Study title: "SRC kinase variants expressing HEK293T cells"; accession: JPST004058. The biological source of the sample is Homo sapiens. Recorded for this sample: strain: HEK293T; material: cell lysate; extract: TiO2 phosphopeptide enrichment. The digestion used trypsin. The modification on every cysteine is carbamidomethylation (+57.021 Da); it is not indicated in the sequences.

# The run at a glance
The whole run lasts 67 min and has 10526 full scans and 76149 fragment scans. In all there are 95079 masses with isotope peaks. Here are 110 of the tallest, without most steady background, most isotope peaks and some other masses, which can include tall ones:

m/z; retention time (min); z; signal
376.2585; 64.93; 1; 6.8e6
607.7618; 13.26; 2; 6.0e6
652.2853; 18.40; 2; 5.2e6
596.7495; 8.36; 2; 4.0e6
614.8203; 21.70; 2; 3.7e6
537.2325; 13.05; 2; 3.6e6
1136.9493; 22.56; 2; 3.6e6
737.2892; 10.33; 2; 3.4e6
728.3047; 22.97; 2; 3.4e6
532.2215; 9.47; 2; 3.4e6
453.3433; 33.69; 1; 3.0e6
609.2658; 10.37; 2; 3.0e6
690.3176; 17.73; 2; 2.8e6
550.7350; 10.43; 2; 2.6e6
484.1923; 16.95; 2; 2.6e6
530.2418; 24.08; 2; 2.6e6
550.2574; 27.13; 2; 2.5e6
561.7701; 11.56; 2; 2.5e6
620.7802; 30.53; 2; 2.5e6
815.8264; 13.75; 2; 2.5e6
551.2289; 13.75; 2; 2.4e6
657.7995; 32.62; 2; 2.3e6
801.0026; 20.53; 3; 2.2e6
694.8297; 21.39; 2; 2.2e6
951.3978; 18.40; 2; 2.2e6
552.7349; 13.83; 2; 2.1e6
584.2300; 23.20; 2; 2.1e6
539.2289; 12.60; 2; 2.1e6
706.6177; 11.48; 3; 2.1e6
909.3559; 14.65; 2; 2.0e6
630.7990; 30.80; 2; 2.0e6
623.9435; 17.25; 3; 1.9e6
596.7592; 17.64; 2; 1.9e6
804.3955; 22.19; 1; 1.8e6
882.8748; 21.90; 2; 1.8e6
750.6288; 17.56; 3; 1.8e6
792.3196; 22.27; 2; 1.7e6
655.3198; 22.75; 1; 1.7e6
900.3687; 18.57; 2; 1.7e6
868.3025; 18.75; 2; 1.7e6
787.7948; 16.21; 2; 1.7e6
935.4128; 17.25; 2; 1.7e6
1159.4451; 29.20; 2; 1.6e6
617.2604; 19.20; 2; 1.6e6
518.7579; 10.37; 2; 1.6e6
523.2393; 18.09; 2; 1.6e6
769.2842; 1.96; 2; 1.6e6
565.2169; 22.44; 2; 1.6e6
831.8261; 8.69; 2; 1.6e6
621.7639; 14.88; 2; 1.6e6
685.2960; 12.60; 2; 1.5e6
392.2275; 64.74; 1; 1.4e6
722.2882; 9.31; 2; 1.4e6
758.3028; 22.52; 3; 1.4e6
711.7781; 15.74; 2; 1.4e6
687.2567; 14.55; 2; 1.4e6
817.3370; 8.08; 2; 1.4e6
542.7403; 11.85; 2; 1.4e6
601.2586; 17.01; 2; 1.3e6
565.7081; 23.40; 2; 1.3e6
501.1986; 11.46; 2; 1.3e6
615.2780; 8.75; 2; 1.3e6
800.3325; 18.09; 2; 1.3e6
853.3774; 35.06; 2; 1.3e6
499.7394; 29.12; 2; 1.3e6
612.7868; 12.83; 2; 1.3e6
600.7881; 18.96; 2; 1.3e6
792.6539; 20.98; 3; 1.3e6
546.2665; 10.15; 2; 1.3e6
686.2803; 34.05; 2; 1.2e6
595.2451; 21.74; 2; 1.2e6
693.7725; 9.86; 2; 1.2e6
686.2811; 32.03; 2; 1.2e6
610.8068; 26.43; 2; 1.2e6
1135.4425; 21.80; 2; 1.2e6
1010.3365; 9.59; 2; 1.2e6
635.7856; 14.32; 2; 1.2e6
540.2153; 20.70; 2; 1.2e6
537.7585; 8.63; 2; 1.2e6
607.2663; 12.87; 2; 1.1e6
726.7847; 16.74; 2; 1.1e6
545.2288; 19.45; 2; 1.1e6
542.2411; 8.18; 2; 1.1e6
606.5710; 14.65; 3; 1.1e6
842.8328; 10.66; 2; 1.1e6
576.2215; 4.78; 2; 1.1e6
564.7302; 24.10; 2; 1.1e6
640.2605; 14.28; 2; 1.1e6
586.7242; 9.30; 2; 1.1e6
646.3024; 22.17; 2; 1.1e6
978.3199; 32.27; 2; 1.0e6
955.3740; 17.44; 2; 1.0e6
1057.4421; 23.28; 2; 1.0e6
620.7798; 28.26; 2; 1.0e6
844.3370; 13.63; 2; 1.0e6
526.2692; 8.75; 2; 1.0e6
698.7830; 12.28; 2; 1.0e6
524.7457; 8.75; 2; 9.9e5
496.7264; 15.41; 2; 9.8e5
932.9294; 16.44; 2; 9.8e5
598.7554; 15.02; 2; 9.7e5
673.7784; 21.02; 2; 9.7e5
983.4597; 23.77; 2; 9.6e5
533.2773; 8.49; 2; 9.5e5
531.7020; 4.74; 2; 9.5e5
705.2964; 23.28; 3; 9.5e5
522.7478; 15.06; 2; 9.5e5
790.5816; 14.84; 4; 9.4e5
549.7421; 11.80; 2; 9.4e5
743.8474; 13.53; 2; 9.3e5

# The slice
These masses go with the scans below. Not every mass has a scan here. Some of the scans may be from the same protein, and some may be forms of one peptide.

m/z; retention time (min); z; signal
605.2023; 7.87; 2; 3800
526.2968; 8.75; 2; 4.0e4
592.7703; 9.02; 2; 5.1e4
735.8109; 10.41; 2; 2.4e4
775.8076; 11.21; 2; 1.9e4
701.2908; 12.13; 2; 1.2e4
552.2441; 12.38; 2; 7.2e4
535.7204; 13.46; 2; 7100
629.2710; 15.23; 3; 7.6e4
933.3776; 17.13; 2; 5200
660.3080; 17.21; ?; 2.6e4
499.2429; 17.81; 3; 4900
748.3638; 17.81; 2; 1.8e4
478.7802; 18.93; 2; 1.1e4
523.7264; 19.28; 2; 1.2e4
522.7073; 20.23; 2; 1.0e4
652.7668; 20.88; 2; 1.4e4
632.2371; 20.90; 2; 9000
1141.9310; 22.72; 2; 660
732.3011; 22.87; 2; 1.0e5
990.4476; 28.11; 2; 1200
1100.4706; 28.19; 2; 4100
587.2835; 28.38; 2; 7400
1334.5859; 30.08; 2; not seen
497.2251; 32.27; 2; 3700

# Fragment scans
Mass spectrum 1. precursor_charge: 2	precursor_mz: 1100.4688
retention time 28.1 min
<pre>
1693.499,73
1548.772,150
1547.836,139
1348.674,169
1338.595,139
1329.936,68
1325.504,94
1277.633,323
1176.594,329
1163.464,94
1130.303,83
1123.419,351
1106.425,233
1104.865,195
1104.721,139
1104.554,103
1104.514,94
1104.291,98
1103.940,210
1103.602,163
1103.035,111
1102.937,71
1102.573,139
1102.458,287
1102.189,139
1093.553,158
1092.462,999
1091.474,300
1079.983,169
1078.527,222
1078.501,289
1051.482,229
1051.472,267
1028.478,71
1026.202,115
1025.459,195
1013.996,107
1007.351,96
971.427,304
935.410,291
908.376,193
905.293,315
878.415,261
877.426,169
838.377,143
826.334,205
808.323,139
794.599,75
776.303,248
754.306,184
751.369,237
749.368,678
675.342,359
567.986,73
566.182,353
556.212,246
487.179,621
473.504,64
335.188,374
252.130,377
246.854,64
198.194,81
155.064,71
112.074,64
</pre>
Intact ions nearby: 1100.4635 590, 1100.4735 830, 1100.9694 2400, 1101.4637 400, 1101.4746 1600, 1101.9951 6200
Assigned peaks:
- y3 +TSK, 335.188
- y7, 749.368
- y8 +Q, 877.426
- y11 +VAE, 1176.594
- y12 +T, 1277.633
- y13 +A, 1348.674
- b4, 487.179
- b10, 1123.419
- b7-98, 754.306
- b8-18, 905.293
- b9-17, 1007.351
- b10-98, 1025.459
- b10-17, 1106.425
- prec-98^2, 1051.482
- prec-18^2, 1091.474
Peptide: NNEES(ph)PTATVAEQGEDITSK, 90%
Protein: Peptidyl-prolyl cis-trans isomerase FKBP5 (FKBP5, Q13451)

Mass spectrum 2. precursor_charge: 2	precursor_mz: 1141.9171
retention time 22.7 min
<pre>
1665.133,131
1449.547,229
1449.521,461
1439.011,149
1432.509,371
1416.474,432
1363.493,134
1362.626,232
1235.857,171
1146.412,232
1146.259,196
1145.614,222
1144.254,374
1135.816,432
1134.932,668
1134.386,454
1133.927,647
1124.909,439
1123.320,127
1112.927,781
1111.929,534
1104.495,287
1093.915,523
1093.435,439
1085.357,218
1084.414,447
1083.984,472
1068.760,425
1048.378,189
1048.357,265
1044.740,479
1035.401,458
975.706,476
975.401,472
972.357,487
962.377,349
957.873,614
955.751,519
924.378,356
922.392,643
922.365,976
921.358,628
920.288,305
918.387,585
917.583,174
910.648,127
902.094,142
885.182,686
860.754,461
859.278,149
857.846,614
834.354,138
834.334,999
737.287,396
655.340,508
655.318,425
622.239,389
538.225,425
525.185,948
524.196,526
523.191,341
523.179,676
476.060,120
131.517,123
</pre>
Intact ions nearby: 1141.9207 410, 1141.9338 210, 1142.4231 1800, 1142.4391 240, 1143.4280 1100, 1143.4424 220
Assigned peaks:
- y5, 523.179
- y6 +V, 622.239
- y7 +D, 737.287
- y8 +P, 834.334
- y9 +S, 921.358
- y10 +N, 1035.401
- b10, 1048.357
- b14, 1449.521
- b6-98, 538.225
- b14-17, 1432.509
Peptide: AGEPNS(ph)PDAEEANSPDVTAGCD, 75%
Protein: RNA cytosine C(5)-methyltransferase NSUN2 (NSUN2, Q08J23), if the peptide is right

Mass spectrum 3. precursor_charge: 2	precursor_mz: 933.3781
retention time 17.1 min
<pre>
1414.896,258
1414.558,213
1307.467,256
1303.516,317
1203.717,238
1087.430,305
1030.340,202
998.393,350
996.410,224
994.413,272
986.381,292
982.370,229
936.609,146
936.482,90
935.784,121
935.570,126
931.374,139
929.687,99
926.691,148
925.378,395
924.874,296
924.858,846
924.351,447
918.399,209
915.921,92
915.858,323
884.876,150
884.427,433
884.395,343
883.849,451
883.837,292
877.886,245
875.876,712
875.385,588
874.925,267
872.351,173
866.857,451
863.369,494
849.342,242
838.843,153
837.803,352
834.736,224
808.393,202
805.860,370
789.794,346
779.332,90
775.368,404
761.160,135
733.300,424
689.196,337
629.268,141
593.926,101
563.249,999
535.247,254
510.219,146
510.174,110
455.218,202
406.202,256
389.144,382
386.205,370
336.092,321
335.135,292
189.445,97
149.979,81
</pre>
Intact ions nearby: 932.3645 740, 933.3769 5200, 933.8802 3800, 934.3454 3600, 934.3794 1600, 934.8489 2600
Assigned peaks:
- y7, 872.351
- y8 +N, 986.381
- y9 +T, 1087.430
- y11 +TD, 1303.516
- y15^2, 883.837
- b5, 563.249
- b7 +TD, 779.332
- b9 +TN, 994.413
- y3-18, 386.205
- y12-18, 1414.558
- y13-17^2, 789.794
- prec-98^2, 884.395
- prec-17^2, 924.858
- internal GNY, 335.135
Peptide: VGNYETDTNSS(ph)VDQEK, 70% or VGNYETDTNS(ph)SVDQEK, 15%
These differ only in where the modification sits.
Protein: EH domain-binding protein 1 (EHBP1, Q8NDI1)

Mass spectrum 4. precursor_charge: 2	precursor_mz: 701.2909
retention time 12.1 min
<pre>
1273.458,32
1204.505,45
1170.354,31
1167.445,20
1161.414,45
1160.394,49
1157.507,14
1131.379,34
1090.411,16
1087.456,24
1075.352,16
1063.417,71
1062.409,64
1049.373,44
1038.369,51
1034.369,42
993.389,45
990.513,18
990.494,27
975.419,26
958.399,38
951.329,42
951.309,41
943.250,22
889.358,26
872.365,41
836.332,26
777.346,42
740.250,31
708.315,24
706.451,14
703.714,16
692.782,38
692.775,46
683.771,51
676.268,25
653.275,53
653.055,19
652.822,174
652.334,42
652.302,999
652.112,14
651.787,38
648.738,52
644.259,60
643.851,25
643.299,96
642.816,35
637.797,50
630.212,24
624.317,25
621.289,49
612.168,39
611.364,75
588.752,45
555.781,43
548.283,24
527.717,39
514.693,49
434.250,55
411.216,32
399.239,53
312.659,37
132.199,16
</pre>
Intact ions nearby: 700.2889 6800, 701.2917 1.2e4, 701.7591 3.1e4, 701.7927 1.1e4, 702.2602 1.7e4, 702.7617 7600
Assigned peaks:
- y5, 676.268
- y8 +SET, 993.389
- y9 +S(ph), 1160.394
- y10 +L, 1273.458
- y9-98, 1062.409
- b7-18, 951.329
- b8-98, 958.399
- b8-18, 1038.369
- b10-98, 1157.507
- prec-98^2, 652.302
- prec-17^2, 692.775
- y9-98 M+1, 1063.417
Peptide: KLS(ph)SETY(ph)SQAK, 75% or KLSS(ph)ETY(ph)SQAK, 10% or KLS(ph)SETYS(ph)QAK, 5%
These differ only in where the modification sits.
Protein: RNA cytosine C(5)-methyltransferase NSUN2 (NSUN2, Q08J23)

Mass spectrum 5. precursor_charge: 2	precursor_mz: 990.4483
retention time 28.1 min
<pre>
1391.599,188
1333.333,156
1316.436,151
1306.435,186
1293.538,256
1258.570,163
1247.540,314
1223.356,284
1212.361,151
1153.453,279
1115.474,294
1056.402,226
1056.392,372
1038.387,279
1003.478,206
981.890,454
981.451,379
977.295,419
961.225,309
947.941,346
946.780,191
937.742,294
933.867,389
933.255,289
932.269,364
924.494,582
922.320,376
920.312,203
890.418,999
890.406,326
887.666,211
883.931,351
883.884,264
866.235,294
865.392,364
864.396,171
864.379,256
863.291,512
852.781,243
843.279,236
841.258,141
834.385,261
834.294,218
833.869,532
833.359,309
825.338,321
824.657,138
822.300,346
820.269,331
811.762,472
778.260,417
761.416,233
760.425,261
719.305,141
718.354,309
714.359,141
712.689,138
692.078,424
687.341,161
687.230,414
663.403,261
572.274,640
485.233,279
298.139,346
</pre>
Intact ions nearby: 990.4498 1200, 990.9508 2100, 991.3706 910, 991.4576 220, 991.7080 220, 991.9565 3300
Assigned peaks:
- y6, 572.274
- y8 +AA, 714.359
- y10 +PL, 924.494
- y16^2, 833.359
- y17^2 +T, 883.884
- b9, 1056.402
- b10 +P, 1153.453
- y14-17^2, 719.305
- b3-17, 298.139
- b9-18, 1038.387
- b13-17, 1391.599
- prec-18^2, 981.451
Peptide: NVTPNSY(ph)AEPLAAPGGGER, 70% or NVTPNS(ph)YAEPLAAPGGGER, 15%
These differ only in where the modification sits.
Protein: Homeobox protein Hox-C10 (HOXC10, Q9NYD6)

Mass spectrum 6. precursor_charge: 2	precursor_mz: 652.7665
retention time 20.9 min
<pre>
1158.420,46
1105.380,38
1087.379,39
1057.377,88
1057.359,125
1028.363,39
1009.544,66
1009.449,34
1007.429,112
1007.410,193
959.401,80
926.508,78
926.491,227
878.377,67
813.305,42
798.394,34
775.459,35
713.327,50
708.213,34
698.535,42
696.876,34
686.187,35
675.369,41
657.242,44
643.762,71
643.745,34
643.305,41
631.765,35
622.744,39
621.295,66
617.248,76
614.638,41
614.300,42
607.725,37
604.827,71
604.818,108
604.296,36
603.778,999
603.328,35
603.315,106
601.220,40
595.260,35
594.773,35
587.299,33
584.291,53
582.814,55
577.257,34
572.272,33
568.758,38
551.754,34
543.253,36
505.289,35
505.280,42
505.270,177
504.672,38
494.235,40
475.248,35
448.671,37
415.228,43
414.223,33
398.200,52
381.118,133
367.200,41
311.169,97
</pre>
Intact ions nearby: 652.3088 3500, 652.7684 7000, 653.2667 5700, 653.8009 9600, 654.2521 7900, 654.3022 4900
Assigned peaks:
- y4, 494.235
- y8, 1105.380
- y9^2 +K, 617.248
- b8, 1057.377
- b9 +T, 1158.420
- y7-98, 878.377
- y8-98, 1007.410
- y8-18, 1087.379
- b3-18, 311.169
- b4-98, 398.200
- b5-98, 584.291
- b6-98, 713.327
- b8-98, 959.401
- prec-98^2, 603.778
- prec-18^2, 643.762
Peptide: AKES(ph)WEMDTK, 99%
Protein: Peptidyl-prolyl cis-trans isomerase FKBP5 (FKBP5, Q13451)

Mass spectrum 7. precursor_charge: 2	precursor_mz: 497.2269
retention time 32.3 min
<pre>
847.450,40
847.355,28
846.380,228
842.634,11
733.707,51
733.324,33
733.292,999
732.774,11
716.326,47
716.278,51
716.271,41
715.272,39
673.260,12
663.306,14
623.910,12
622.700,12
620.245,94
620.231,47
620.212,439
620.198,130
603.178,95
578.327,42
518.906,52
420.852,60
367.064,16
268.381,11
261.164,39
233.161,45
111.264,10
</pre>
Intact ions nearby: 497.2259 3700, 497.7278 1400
Assigned peaks:
- y4, 620.212
- y5 +I, 733.292
- y6 +L, 846.380
- b2 +FL, 261.164
- y4-17, 603.178
- y5-18, 715.272
- y5-17, 716.271
- a2, 233.161
Peptide: FLISY(ph)DR, 65%
Protein: Phosphatidylinositol 5-phosphate 4-kinase type-2 gamma (PIP4K2C, Q8TBX8), if the peptide is right

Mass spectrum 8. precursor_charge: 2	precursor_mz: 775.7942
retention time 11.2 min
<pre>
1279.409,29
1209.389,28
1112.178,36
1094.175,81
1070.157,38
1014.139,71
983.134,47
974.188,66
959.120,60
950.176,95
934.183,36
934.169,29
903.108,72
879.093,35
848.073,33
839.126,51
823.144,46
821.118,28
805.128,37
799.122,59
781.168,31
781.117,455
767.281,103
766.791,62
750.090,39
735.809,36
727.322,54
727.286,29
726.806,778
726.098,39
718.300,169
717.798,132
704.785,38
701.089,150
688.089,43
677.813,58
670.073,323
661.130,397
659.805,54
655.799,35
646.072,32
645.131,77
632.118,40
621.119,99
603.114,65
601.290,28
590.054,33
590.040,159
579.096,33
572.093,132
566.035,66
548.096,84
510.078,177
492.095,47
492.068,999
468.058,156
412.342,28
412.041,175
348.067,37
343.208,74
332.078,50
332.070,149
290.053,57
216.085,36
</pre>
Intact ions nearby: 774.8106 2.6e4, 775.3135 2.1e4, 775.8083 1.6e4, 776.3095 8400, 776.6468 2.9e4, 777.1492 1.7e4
Assigned peaks:
- y3 +APR, 343.208
- y5 +EE, 601.290
- b10, 1279.409
- prec-98^2, 726.806
- prec-18^2, 766.791
- prec-17^2, 767.281
Peptide: KTS(ph)QS(ph)EEEEAPR, 40% or KT(ph)SQS(ph)EEEEAPR, 35% or KT(ph)S(ph)QSEEEEAPR, 10%
These differ only in where the modification sits.
Protein: [F-actin]-monooxygenase MICAL3 (MICAL3, Q7RTP6)

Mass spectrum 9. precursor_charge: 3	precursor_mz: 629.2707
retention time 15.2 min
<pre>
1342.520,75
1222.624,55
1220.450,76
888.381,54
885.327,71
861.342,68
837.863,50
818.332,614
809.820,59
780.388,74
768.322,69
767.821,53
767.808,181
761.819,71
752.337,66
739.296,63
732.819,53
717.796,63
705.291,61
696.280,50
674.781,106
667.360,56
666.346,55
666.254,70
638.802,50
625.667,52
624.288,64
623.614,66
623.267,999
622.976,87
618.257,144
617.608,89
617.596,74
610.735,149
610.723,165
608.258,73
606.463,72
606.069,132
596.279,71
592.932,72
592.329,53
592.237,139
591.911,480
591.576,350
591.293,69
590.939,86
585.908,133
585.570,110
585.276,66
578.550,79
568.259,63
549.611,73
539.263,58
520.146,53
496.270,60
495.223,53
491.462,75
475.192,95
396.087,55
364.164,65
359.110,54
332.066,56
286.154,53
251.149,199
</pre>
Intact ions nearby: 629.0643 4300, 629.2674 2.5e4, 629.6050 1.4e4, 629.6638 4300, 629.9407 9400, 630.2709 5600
Assigned peaks:
- y3 +CGK, 364.164
- y5 +VQ, 591.293
- y9, 1220.450
- y9^2, 610.723
- y10^2 +K, 674.781
- y11^2 +E, 739.296
- y12^2 +G, 767.808
- y13^2 +T, 818.332
- y14^3 +H, 591.576
- b2 +IH, 251.149
- b12^2, 761.819
- y4-17, 475.192
- y10-17^2, 666.254
- y13-17^2, 809.820
- b14-18^2, 861.342
- prec-18^3, 623.267
- y14^3 M+1, 591.911
Peptide: IHTGEKPY(ph)ECVQCGK, 80% or IHTGEKPY(ph)ICNECGK, 15%
The fragments do not clearly separate these candidates.
Protein: Zinc finger protein 24 (ZNF24, P17028), if the peptide is right

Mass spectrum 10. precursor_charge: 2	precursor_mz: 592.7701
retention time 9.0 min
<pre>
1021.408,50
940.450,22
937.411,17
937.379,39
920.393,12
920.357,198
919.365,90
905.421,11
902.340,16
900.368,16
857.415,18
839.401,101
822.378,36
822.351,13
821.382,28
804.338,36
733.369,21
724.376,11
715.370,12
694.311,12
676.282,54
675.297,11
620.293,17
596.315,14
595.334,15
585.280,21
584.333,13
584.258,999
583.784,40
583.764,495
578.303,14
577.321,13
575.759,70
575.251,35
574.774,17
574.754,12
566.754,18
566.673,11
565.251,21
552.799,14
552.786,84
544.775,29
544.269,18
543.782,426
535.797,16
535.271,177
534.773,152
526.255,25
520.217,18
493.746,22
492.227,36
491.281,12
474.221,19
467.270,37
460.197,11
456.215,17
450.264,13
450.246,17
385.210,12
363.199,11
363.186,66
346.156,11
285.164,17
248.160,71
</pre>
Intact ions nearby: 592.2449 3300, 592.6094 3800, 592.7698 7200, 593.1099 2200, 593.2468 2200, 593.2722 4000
Assigned peaks:
- y2 +TK, 248.160
- y3 +D, 363.186
- y4 +E, 492.227
- y5 +Q, 620.293
- y6 +I, 733.369
- y7 +S(ph), 900.368
- b2 +QR, 285.164
- b4 +S(ph)I, 565.251
- b6 +QE, 822.351
- b7 +D, 937.379
- y3-17, 346.156
- y4-18, 474.221
- y6-18, 715.370
- y8-17^2, 520.217
- b4-98, 467.270
- b5-98, 595.334
- b5-18, 675.297
- b5-17, 676.282
- b6-98, 724.376
- b6-18, 804.338
- b7-98, 839.401
- b7-18, 919.365
- b7-17, 920.357
- b8-98, 940.450
- b8-17, 1021.408
- prec-98^2, 543.782
- prec-18^2, 583.764
- prec-17^2, 584.258
Peptide: QRS(ph)IQEDTK, 99%
Protein: EH domain-binding protein 1 (EHBP1, Q8NDI1)

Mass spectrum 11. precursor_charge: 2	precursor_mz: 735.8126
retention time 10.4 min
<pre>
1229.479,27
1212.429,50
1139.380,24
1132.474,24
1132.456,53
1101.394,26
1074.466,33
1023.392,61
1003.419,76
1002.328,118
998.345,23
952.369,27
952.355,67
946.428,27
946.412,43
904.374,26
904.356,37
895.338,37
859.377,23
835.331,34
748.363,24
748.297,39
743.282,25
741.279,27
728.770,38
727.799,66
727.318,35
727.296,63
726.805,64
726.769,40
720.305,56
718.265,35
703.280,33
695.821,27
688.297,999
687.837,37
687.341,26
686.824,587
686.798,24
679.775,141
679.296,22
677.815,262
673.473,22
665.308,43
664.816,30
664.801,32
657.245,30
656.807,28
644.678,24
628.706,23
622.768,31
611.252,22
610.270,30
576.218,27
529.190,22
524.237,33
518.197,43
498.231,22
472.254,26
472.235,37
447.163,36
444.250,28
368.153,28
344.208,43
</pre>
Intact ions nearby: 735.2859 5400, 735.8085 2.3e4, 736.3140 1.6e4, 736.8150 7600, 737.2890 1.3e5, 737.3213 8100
Assigned peaks:
- y4, 472.254
- y7 +EEE, 859.377
- y8 +S, 946.412
- y9 +Q, 1074.466
- b6, 741.279
- y11-98^2, 622.768
- prec-98^2, 686.824
- prec-18^2, 726.805
- prec-17^2, 727.296
- prec-17^2 M+1, 727.799
Peptide: KTS(ph)QSEEEEAPR, 75% or KT(ph)SQSEEEEAPR, 25%
These differ only in where the modification sits.
Protein: [F-actin]-monooxygenase MICAL3 (MICAL3, Q7RTP6)

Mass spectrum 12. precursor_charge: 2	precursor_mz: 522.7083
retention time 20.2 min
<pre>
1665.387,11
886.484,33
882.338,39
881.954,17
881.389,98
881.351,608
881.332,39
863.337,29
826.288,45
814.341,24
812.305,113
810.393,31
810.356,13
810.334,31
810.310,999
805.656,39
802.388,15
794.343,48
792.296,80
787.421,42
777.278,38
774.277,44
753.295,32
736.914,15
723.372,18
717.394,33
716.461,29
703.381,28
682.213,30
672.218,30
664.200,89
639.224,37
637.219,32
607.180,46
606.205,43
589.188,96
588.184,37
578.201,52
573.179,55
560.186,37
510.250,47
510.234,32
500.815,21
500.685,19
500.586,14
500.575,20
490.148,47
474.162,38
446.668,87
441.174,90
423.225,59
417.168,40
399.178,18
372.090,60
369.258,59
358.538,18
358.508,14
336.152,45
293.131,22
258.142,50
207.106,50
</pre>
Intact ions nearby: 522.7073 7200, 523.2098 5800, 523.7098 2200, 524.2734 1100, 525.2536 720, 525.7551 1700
Assigned peaks:
- y3 +FEK, 423.225
- y4 +S, 510.250
- y5 +Y(ph), 753.295
- y6 +G, 810.310
- y7 +A, 881.351
- y7^2, 441.174
- y2-18, 258.142
- y6-18, 792.296
- y7-18, 863.337
- internal Y(ph)SFE, 607.180
Peptide: YAGY(ph)SFEK, 99%
Protein: Mitogen-activated protein kinase 8 (MAPK8, P45983)

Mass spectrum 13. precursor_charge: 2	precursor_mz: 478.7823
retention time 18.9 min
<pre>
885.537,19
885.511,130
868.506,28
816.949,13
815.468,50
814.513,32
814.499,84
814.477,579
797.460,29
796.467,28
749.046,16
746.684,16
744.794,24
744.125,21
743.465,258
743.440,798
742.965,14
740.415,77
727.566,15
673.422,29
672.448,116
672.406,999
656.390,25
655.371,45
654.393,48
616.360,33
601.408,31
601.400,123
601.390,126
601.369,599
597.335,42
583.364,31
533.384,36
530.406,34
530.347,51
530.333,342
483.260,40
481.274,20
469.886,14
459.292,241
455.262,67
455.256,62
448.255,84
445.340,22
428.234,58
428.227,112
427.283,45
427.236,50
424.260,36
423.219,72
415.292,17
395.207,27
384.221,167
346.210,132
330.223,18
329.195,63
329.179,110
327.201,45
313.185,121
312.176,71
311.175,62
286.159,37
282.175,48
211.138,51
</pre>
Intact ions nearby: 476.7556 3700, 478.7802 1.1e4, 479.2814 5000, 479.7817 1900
Assigned peaks:
- y3 +QAK, 346.210
- y4 +L, 459.292
- y5 +A, 530.333
- y6 +A, 601.369
- y7 +A, 672.406
- y8 +A, 743.440
- y9 +A, 814.477
- y10 +A, 885.511
- b6, 427.236
- y3-17, 329.179
- y7-17, 655.371
- y9-17, 797.460
- y10-17, 868.506
- internal AAAL, 327.201
Peptide: AAAAAAALQAK, 99%
Protein: Large ribosomal subunit protein uL4 (RPL4, P36578)

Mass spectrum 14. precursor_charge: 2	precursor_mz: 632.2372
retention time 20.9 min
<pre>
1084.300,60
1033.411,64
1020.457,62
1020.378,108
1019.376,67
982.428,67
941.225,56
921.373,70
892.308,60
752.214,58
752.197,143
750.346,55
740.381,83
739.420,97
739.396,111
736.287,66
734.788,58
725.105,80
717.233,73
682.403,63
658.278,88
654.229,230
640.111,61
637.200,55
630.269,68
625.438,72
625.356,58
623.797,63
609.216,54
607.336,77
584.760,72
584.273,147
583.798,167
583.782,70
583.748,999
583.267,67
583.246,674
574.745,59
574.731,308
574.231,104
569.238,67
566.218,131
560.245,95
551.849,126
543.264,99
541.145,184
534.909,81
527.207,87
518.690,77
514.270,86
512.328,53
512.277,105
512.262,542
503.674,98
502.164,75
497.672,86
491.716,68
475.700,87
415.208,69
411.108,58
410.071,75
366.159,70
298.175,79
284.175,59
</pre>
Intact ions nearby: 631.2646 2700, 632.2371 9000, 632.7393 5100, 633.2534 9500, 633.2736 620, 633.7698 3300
Assigned peaks:
- y2 +HK, 284.175
- y3 +M, 415.208
- y4 +P, 512.262
- y5 +L, 625.356
- y6 +N, 739.396
- y7 +Y(ph), 982.428
- y7^2, 491.716
- b5, 752.214
- b4-98, 541.145
- b5-98, 654.229
- b8-98, 1019.376
- prec-98^2, 583.246
- internal PMH, 366.159
Peptide: S(ph)NY(ph)NLPMHK, 99%
Protein: Large ribosomal subunit protein uL4 (RPL4, P36578)

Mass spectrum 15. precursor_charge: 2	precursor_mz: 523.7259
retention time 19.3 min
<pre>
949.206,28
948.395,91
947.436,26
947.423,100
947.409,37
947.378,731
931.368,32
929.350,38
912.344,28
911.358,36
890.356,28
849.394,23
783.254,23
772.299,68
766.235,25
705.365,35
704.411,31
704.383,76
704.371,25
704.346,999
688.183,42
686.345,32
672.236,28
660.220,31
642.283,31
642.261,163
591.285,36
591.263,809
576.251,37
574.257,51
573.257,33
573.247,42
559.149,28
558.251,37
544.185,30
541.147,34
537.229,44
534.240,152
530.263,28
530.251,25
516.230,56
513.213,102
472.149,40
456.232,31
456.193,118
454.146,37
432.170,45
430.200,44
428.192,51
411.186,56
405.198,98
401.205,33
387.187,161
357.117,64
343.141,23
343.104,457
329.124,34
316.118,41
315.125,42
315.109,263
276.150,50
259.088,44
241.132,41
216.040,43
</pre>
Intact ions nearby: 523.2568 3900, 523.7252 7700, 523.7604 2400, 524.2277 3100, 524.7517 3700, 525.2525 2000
Assigned peaks:
- y3 +EEK, 405.198
- y4 +E, 534.240
- y5 +G, 591.263
- y6 +I, 704.346
- y7 +Y(ph), 947.378
- b2 +VY(ph), 343.104
- b3 +I, 456.193
- b4 +G, 513.213
- b5 +E, 642.261
- y3-18, 387.187
- y4-18, 516.230
- y5-18, 573.247
- y6-18, 686.345
- a2, 315.109
- a3, 428.192
Peptide: VY(ph)IGEEEK, 99%
Protein: Phosphatidylinositol 5-phosphate 4-kinase type-2 gamma (PIP4K2C, Q8TBX8)

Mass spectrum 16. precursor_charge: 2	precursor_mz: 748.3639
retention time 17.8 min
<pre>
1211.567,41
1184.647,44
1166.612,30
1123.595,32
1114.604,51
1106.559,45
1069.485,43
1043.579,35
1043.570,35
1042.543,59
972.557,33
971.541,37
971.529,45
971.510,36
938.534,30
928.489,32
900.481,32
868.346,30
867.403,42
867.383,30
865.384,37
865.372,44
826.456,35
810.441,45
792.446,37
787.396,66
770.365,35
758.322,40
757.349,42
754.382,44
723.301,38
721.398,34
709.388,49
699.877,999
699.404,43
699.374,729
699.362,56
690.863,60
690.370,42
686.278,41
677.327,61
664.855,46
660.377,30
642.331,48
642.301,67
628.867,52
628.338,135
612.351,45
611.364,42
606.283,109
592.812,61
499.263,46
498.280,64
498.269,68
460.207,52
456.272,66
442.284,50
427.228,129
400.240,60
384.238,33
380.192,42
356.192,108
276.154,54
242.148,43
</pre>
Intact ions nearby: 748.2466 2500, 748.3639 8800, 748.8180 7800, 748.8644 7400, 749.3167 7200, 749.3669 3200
Compared with scan 13, the neutral mass is about 539.16 Da heavier. Recurring here: that scan's b6. Moved by the same mass: that scan's y5 to 1069.485 (y9 here), y7 to 1211.567 (y11 here).
Assigned peaks:
- y2 +EK, 276.154
- y5 +KS(ph)D, 686.278
- y9, 1069.485
- y11 +AA, 1211.567
- y11^2, 606.283
- y13^2 +AA, 677.327
- b5, 356.192
- b6 +A, 427.228
- b7 +A, 498.269
- b10 +LQA, 810.441
- b11 +K, 938.534
- y4-98, 460.207
- y7-98, 787.396
- y7-17, 868.346
- y8-98, 900.481
- y9-98, 971.510
- y10-98, 1042.543
- y12-98^2, 592.812
- y13-98^2, 628.338
- b9-18, 721.398
- b10-18, 792.446
- prec-98^2, 699.374
- internal LQ, 242.148
- prec-98^2 M+1, 699.877
Peptide: AAAAAAALQAKS(ph)DEK, 99%
Protein: Large ribosomal subunit protein uL4 (RPL4, P36578)

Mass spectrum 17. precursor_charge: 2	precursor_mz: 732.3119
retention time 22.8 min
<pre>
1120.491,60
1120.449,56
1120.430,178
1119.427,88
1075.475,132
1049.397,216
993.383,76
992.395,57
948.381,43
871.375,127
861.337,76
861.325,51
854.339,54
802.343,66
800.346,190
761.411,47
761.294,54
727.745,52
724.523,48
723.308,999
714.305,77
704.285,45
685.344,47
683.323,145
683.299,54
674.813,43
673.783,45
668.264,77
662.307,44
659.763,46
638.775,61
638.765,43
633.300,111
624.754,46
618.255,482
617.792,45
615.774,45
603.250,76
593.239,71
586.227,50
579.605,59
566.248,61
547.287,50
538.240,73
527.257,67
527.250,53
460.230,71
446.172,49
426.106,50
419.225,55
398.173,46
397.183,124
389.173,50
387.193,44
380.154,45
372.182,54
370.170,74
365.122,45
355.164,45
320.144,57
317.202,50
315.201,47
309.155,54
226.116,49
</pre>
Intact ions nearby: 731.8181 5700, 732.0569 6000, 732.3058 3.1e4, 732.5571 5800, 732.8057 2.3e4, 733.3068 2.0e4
Assigned peaks:
- y5, 800.346
- y6 +A, 871.375
- y8 +GF, 1075.475
- y8^2, 538.240
- y9^2 +C, 618.255
- b4, 446.172
- b5 +F, 593.239
- prec-98^2, 683.323
- prec-18^2, 723.308
Peptide: EVCGFAPY(ph)ERR, 99%
Protein: Large ribosomal subunit protein eL36 (RPL36, Q9Y3U8)

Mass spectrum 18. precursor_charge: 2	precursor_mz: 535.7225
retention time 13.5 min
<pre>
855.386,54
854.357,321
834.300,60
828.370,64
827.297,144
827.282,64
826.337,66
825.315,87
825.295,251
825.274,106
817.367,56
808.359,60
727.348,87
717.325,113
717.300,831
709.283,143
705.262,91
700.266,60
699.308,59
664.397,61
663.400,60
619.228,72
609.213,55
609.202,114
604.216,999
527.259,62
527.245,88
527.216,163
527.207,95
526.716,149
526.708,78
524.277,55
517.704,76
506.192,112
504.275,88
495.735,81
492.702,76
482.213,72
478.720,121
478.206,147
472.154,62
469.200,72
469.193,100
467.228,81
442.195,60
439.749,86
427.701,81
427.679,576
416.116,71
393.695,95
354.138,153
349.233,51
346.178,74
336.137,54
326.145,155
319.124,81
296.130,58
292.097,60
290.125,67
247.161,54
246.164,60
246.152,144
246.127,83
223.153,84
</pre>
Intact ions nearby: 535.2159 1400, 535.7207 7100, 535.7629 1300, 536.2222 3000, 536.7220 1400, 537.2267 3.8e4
Assigned peaks:
- y2 +AR, 246.152
- y4 +Y(ph)D, 604.216
- y5 +I, 717.300
- y6 +H, 854.357
- y6^2, 427.679
- y7^2 +T, 478.206
- b3 +DTH, 354.138
- b4 +I, 467.228
- b6 +Y(ph)D, 825.274
- y5-17, 700.266
- y7-18^2, 469.200
- a3, 326.145
- prec-18^2, 526.716
- prec-17^2, 527.207
- prec-18^2 M+1, 527.216
Peptide: DTHIY(ph)DAR, 99%
Protein: WD repeat-containing protein 76 (WDR76, Q9H967)

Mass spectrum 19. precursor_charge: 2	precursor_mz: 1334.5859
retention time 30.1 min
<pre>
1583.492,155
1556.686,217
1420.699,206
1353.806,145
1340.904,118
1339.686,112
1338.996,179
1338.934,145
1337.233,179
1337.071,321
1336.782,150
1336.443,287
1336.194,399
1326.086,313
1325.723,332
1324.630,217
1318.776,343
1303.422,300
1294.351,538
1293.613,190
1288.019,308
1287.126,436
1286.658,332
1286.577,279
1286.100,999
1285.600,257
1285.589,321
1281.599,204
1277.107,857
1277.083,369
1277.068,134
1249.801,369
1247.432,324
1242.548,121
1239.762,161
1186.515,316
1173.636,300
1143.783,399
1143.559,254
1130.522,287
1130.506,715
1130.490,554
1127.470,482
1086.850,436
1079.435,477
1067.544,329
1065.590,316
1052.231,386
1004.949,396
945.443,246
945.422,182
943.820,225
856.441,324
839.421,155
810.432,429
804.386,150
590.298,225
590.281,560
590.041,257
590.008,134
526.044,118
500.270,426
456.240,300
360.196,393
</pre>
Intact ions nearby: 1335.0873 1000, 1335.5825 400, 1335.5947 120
Assigned peaks:
- y3 +GQR, 360.196
- y5 +TE, 590.281
- y7 +DV, 804.386
- y10 +PDN, 1130.506
- b8, 856.441
- y15-98, 1556.686
- b8-17, 839.421
- b11-18, 1067.544
- prec-98^2, 1285.600
- prec-17^2, 1326.086
Peptide: EGVILTNESAAS(ph)TGQPDNDVTEGQR, 45% or EGVILTNESAAST(ph)GQPDNDVTEGQR, 40%
These differ only in where the modification sits.
Protein: RNA cytosine C(5)-methyltransferase NSUN2 (NSUN2, Q08J23)

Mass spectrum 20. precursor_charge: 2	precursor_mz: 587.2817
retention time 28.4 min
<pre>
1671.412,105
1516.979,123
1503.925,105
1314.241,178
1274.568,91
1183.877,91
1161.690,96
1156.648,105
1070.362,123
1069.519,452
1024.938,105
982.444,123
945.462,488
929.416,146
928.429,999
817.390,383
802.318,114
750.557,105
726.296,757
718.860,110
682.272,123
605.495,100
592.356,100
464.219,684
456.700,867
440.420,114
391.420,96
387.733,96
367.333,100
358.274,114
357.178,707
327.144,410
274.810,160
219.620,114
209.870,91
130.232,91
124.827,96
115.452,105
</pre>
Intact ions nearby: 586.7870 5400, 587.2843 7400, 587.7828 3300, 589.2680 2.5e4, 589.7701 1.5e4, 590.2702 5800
Assigned peaks:
- y6, 817.390
- y7 +Q, 945.462
- b3 +DIQ, 357.178
- y7-17, 928.429
- y7-18^2, 464.219
Peptide: DIQTNVY(ph)IK, 70%
Protein: 26S proteasome non-ATPase regulatory subunit 8 (PSMD8, P48556), if the peptide is right

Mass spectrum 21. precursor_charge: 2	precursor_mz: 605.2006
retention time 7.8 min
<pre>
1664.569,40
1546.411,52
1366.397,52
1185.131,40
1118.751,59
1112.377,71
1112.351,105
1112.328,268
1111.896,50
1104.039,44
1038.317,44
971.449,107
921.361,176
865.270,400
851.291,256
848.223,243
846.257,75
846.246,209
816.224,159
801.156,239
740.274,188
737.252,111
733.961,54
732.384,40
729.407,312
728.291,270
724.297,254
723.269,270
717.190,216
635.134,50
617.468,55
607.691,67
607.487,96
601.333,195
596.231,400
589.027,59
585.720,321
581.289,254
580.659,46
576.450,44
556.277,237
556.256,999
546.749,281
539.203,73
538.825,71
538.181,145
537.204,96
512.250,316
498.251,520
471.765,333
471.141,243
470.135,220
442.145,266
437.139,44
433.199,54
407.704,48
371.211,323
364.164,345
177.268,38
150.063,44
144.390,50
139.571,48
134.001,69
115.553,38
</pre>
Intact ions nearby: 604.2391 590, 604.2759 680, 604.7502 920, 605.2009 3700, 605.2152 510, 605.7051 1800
Assigned peaks:
- y3 +CGK, 364.164
- y6 +CTD, 740.274
- y8 +Y(ph)E, 1112.351
- b3 +PY(ph)E, 470.135
- b6 +CTD, 846.246
- a3, 442.145
Peptide: PY(ph)ECTDCGK, 60%

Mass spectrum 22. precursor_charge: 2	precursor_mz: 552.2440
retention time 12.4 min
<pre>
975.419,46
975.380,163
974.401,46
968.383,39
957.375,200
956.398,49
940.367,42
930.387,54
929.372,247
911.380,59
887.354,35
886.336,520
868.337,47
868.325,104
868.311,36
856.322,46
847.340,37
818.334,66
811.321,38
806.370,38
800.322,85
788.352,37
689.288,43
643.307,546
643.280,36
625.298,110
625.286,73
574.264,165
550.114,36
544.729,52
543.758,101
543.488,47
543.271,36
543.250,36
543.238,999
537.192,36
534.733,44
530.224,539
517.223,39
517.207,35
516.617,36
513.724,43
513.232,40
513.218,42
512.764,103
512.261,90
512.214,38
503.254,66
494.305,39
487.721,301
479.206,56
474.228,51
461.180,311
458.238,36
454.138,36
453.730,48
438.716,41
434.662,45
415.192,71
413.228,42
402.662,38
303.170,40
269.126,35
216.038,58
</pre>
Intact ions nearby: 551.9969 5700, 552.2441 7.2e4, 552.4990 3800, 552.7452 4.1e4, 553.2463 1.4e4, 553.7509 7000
Assigned peaks:
- y3 +Y(ph)AK, 461.180
- y4 +L, 574.264
- y5 +D, 689.288
- y6 +E, 818.334
- y7^2 +R, 487.721
- b3 +ERE, 415.192
- b4 +D, 530.224
- b5 +L, 643.307
- b6 +Y(ph), 886.336
- b7 +A, 957.375
- y6-18, 800.322
- y7-17^2, 479.206
- b2-17, 269.126
- b4-18, 512.214
- b5-18, 625.298
- b6-18, 868.325
- b6-18^2, 434.662
- a7, 929.372
- prec-98^2, 503.254
- prec-18^2, 543.238
Peptide: EREDLY(ph)AK, 99%
Protein: Early endosome antigen 1 (EEA1, Q15075)

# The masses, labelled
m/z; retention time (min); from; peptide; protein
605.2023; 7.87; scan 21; PY(ph)ECTDCGK (uncertain); -
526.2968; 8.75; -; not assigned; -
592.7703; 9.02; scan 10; QRS(ph)IQEDTK; EHBP1
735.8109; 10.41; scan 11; KTS(ph)QSEEEEAPR (site uncertain); MICAL3
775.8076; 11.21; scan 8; KTS(ph)QS(ph)EEEEAPR (site uncertain); MICAL3
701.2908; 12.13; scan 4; KLS(ph)SETY(ph)SQAK (site uncertain); NSUN2
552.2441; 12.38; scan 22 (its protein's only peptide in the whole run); EREDLY(ph)AK; EEA1 (rests on one peptide)
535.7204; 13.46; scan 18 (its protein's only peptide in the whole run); DTHIY(ph)DAR; WDR76 (rests on one peptide)
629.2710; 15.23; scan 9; IHTGEKPY(ph)ECVQCGK (uncertain); ZNF24, if the peptide is right
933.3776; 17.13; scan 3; VGNYETDTNSS(ph)VDQEK (site uncertain); EHBP1
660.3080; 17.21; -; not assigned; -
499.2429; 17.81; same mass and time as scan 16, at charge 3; AAAAAAALQAKS(ph)DEK; RPL4
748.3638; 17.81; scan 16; AAAAAAALQAKS(ph)DEK; RPL4
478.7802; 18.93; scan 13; AAAAAAALQAK; RPL4
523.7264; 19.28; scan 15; VY(ph)IGEEEK; PIP4K2C
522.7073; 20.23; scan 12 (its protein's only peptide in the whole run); YAGY(ph)SFEK; MAPK8 (rests on one peptide)
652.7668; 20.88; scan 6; AKES(ph)WEMDTK; FKBP5
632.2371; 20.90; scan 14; S(ph)NY(ph)NLPMHK; RPL4
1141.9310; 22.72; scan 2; AGEPNS(ph)PDAEEANSPDVTAGCD (uncertain); NSUN2, if the peptide is right
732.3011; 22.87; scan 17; EVCGFAPY(ph)ERR; RPL36
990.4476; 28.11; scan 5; NVTPNSY(ph)AEPLAAPGGGER (site uncertain); HOXC10
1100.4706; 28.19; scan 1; NNEES(ph)PTATVAEQGEDITSK; FKBP5
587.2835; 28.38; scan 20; DIQTNVY(ph)IK (uncertain); PSMD8, if the peptide is right
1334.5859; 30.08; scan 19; EGVILTNESAAS(ph)TGQPDNDVTEGQR (site uncertain); NSUN2
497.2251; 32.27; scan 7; FLISY(ph)DR (uncertain); PIP4K2C, if the peptide is right

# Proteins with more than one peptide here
- Scans 1 and 6: 2 peptides of Peptidyl-prolyl cis-trans isomerase FKBP5 (FKBP5, Q13451). These scans cover residues 9-28 and 253-262 of its 457 residues.
- Scans 3 and 10: 2 peptides of EH domain-binding protein 1 (EHBP1, Q8NDI1). These scans cover residues 568-583 and 1033-1041 of its 1231 residues.
- Scans 4 and 19: 2 peptides of RNA cytosine C(5)-methyltransferase NSUN2 (NSUN2, Q08J23). These scans cover residues 640-650 and 713-737 of its 767 residues. Scan 2 may belong here too.
- Scans 13, 14 and 16: 3 peptides of Large ribosomal subunit protein uL4 (RPL4, P36578). These scans cover residues 275-283 and 354-368 of its 427 residues.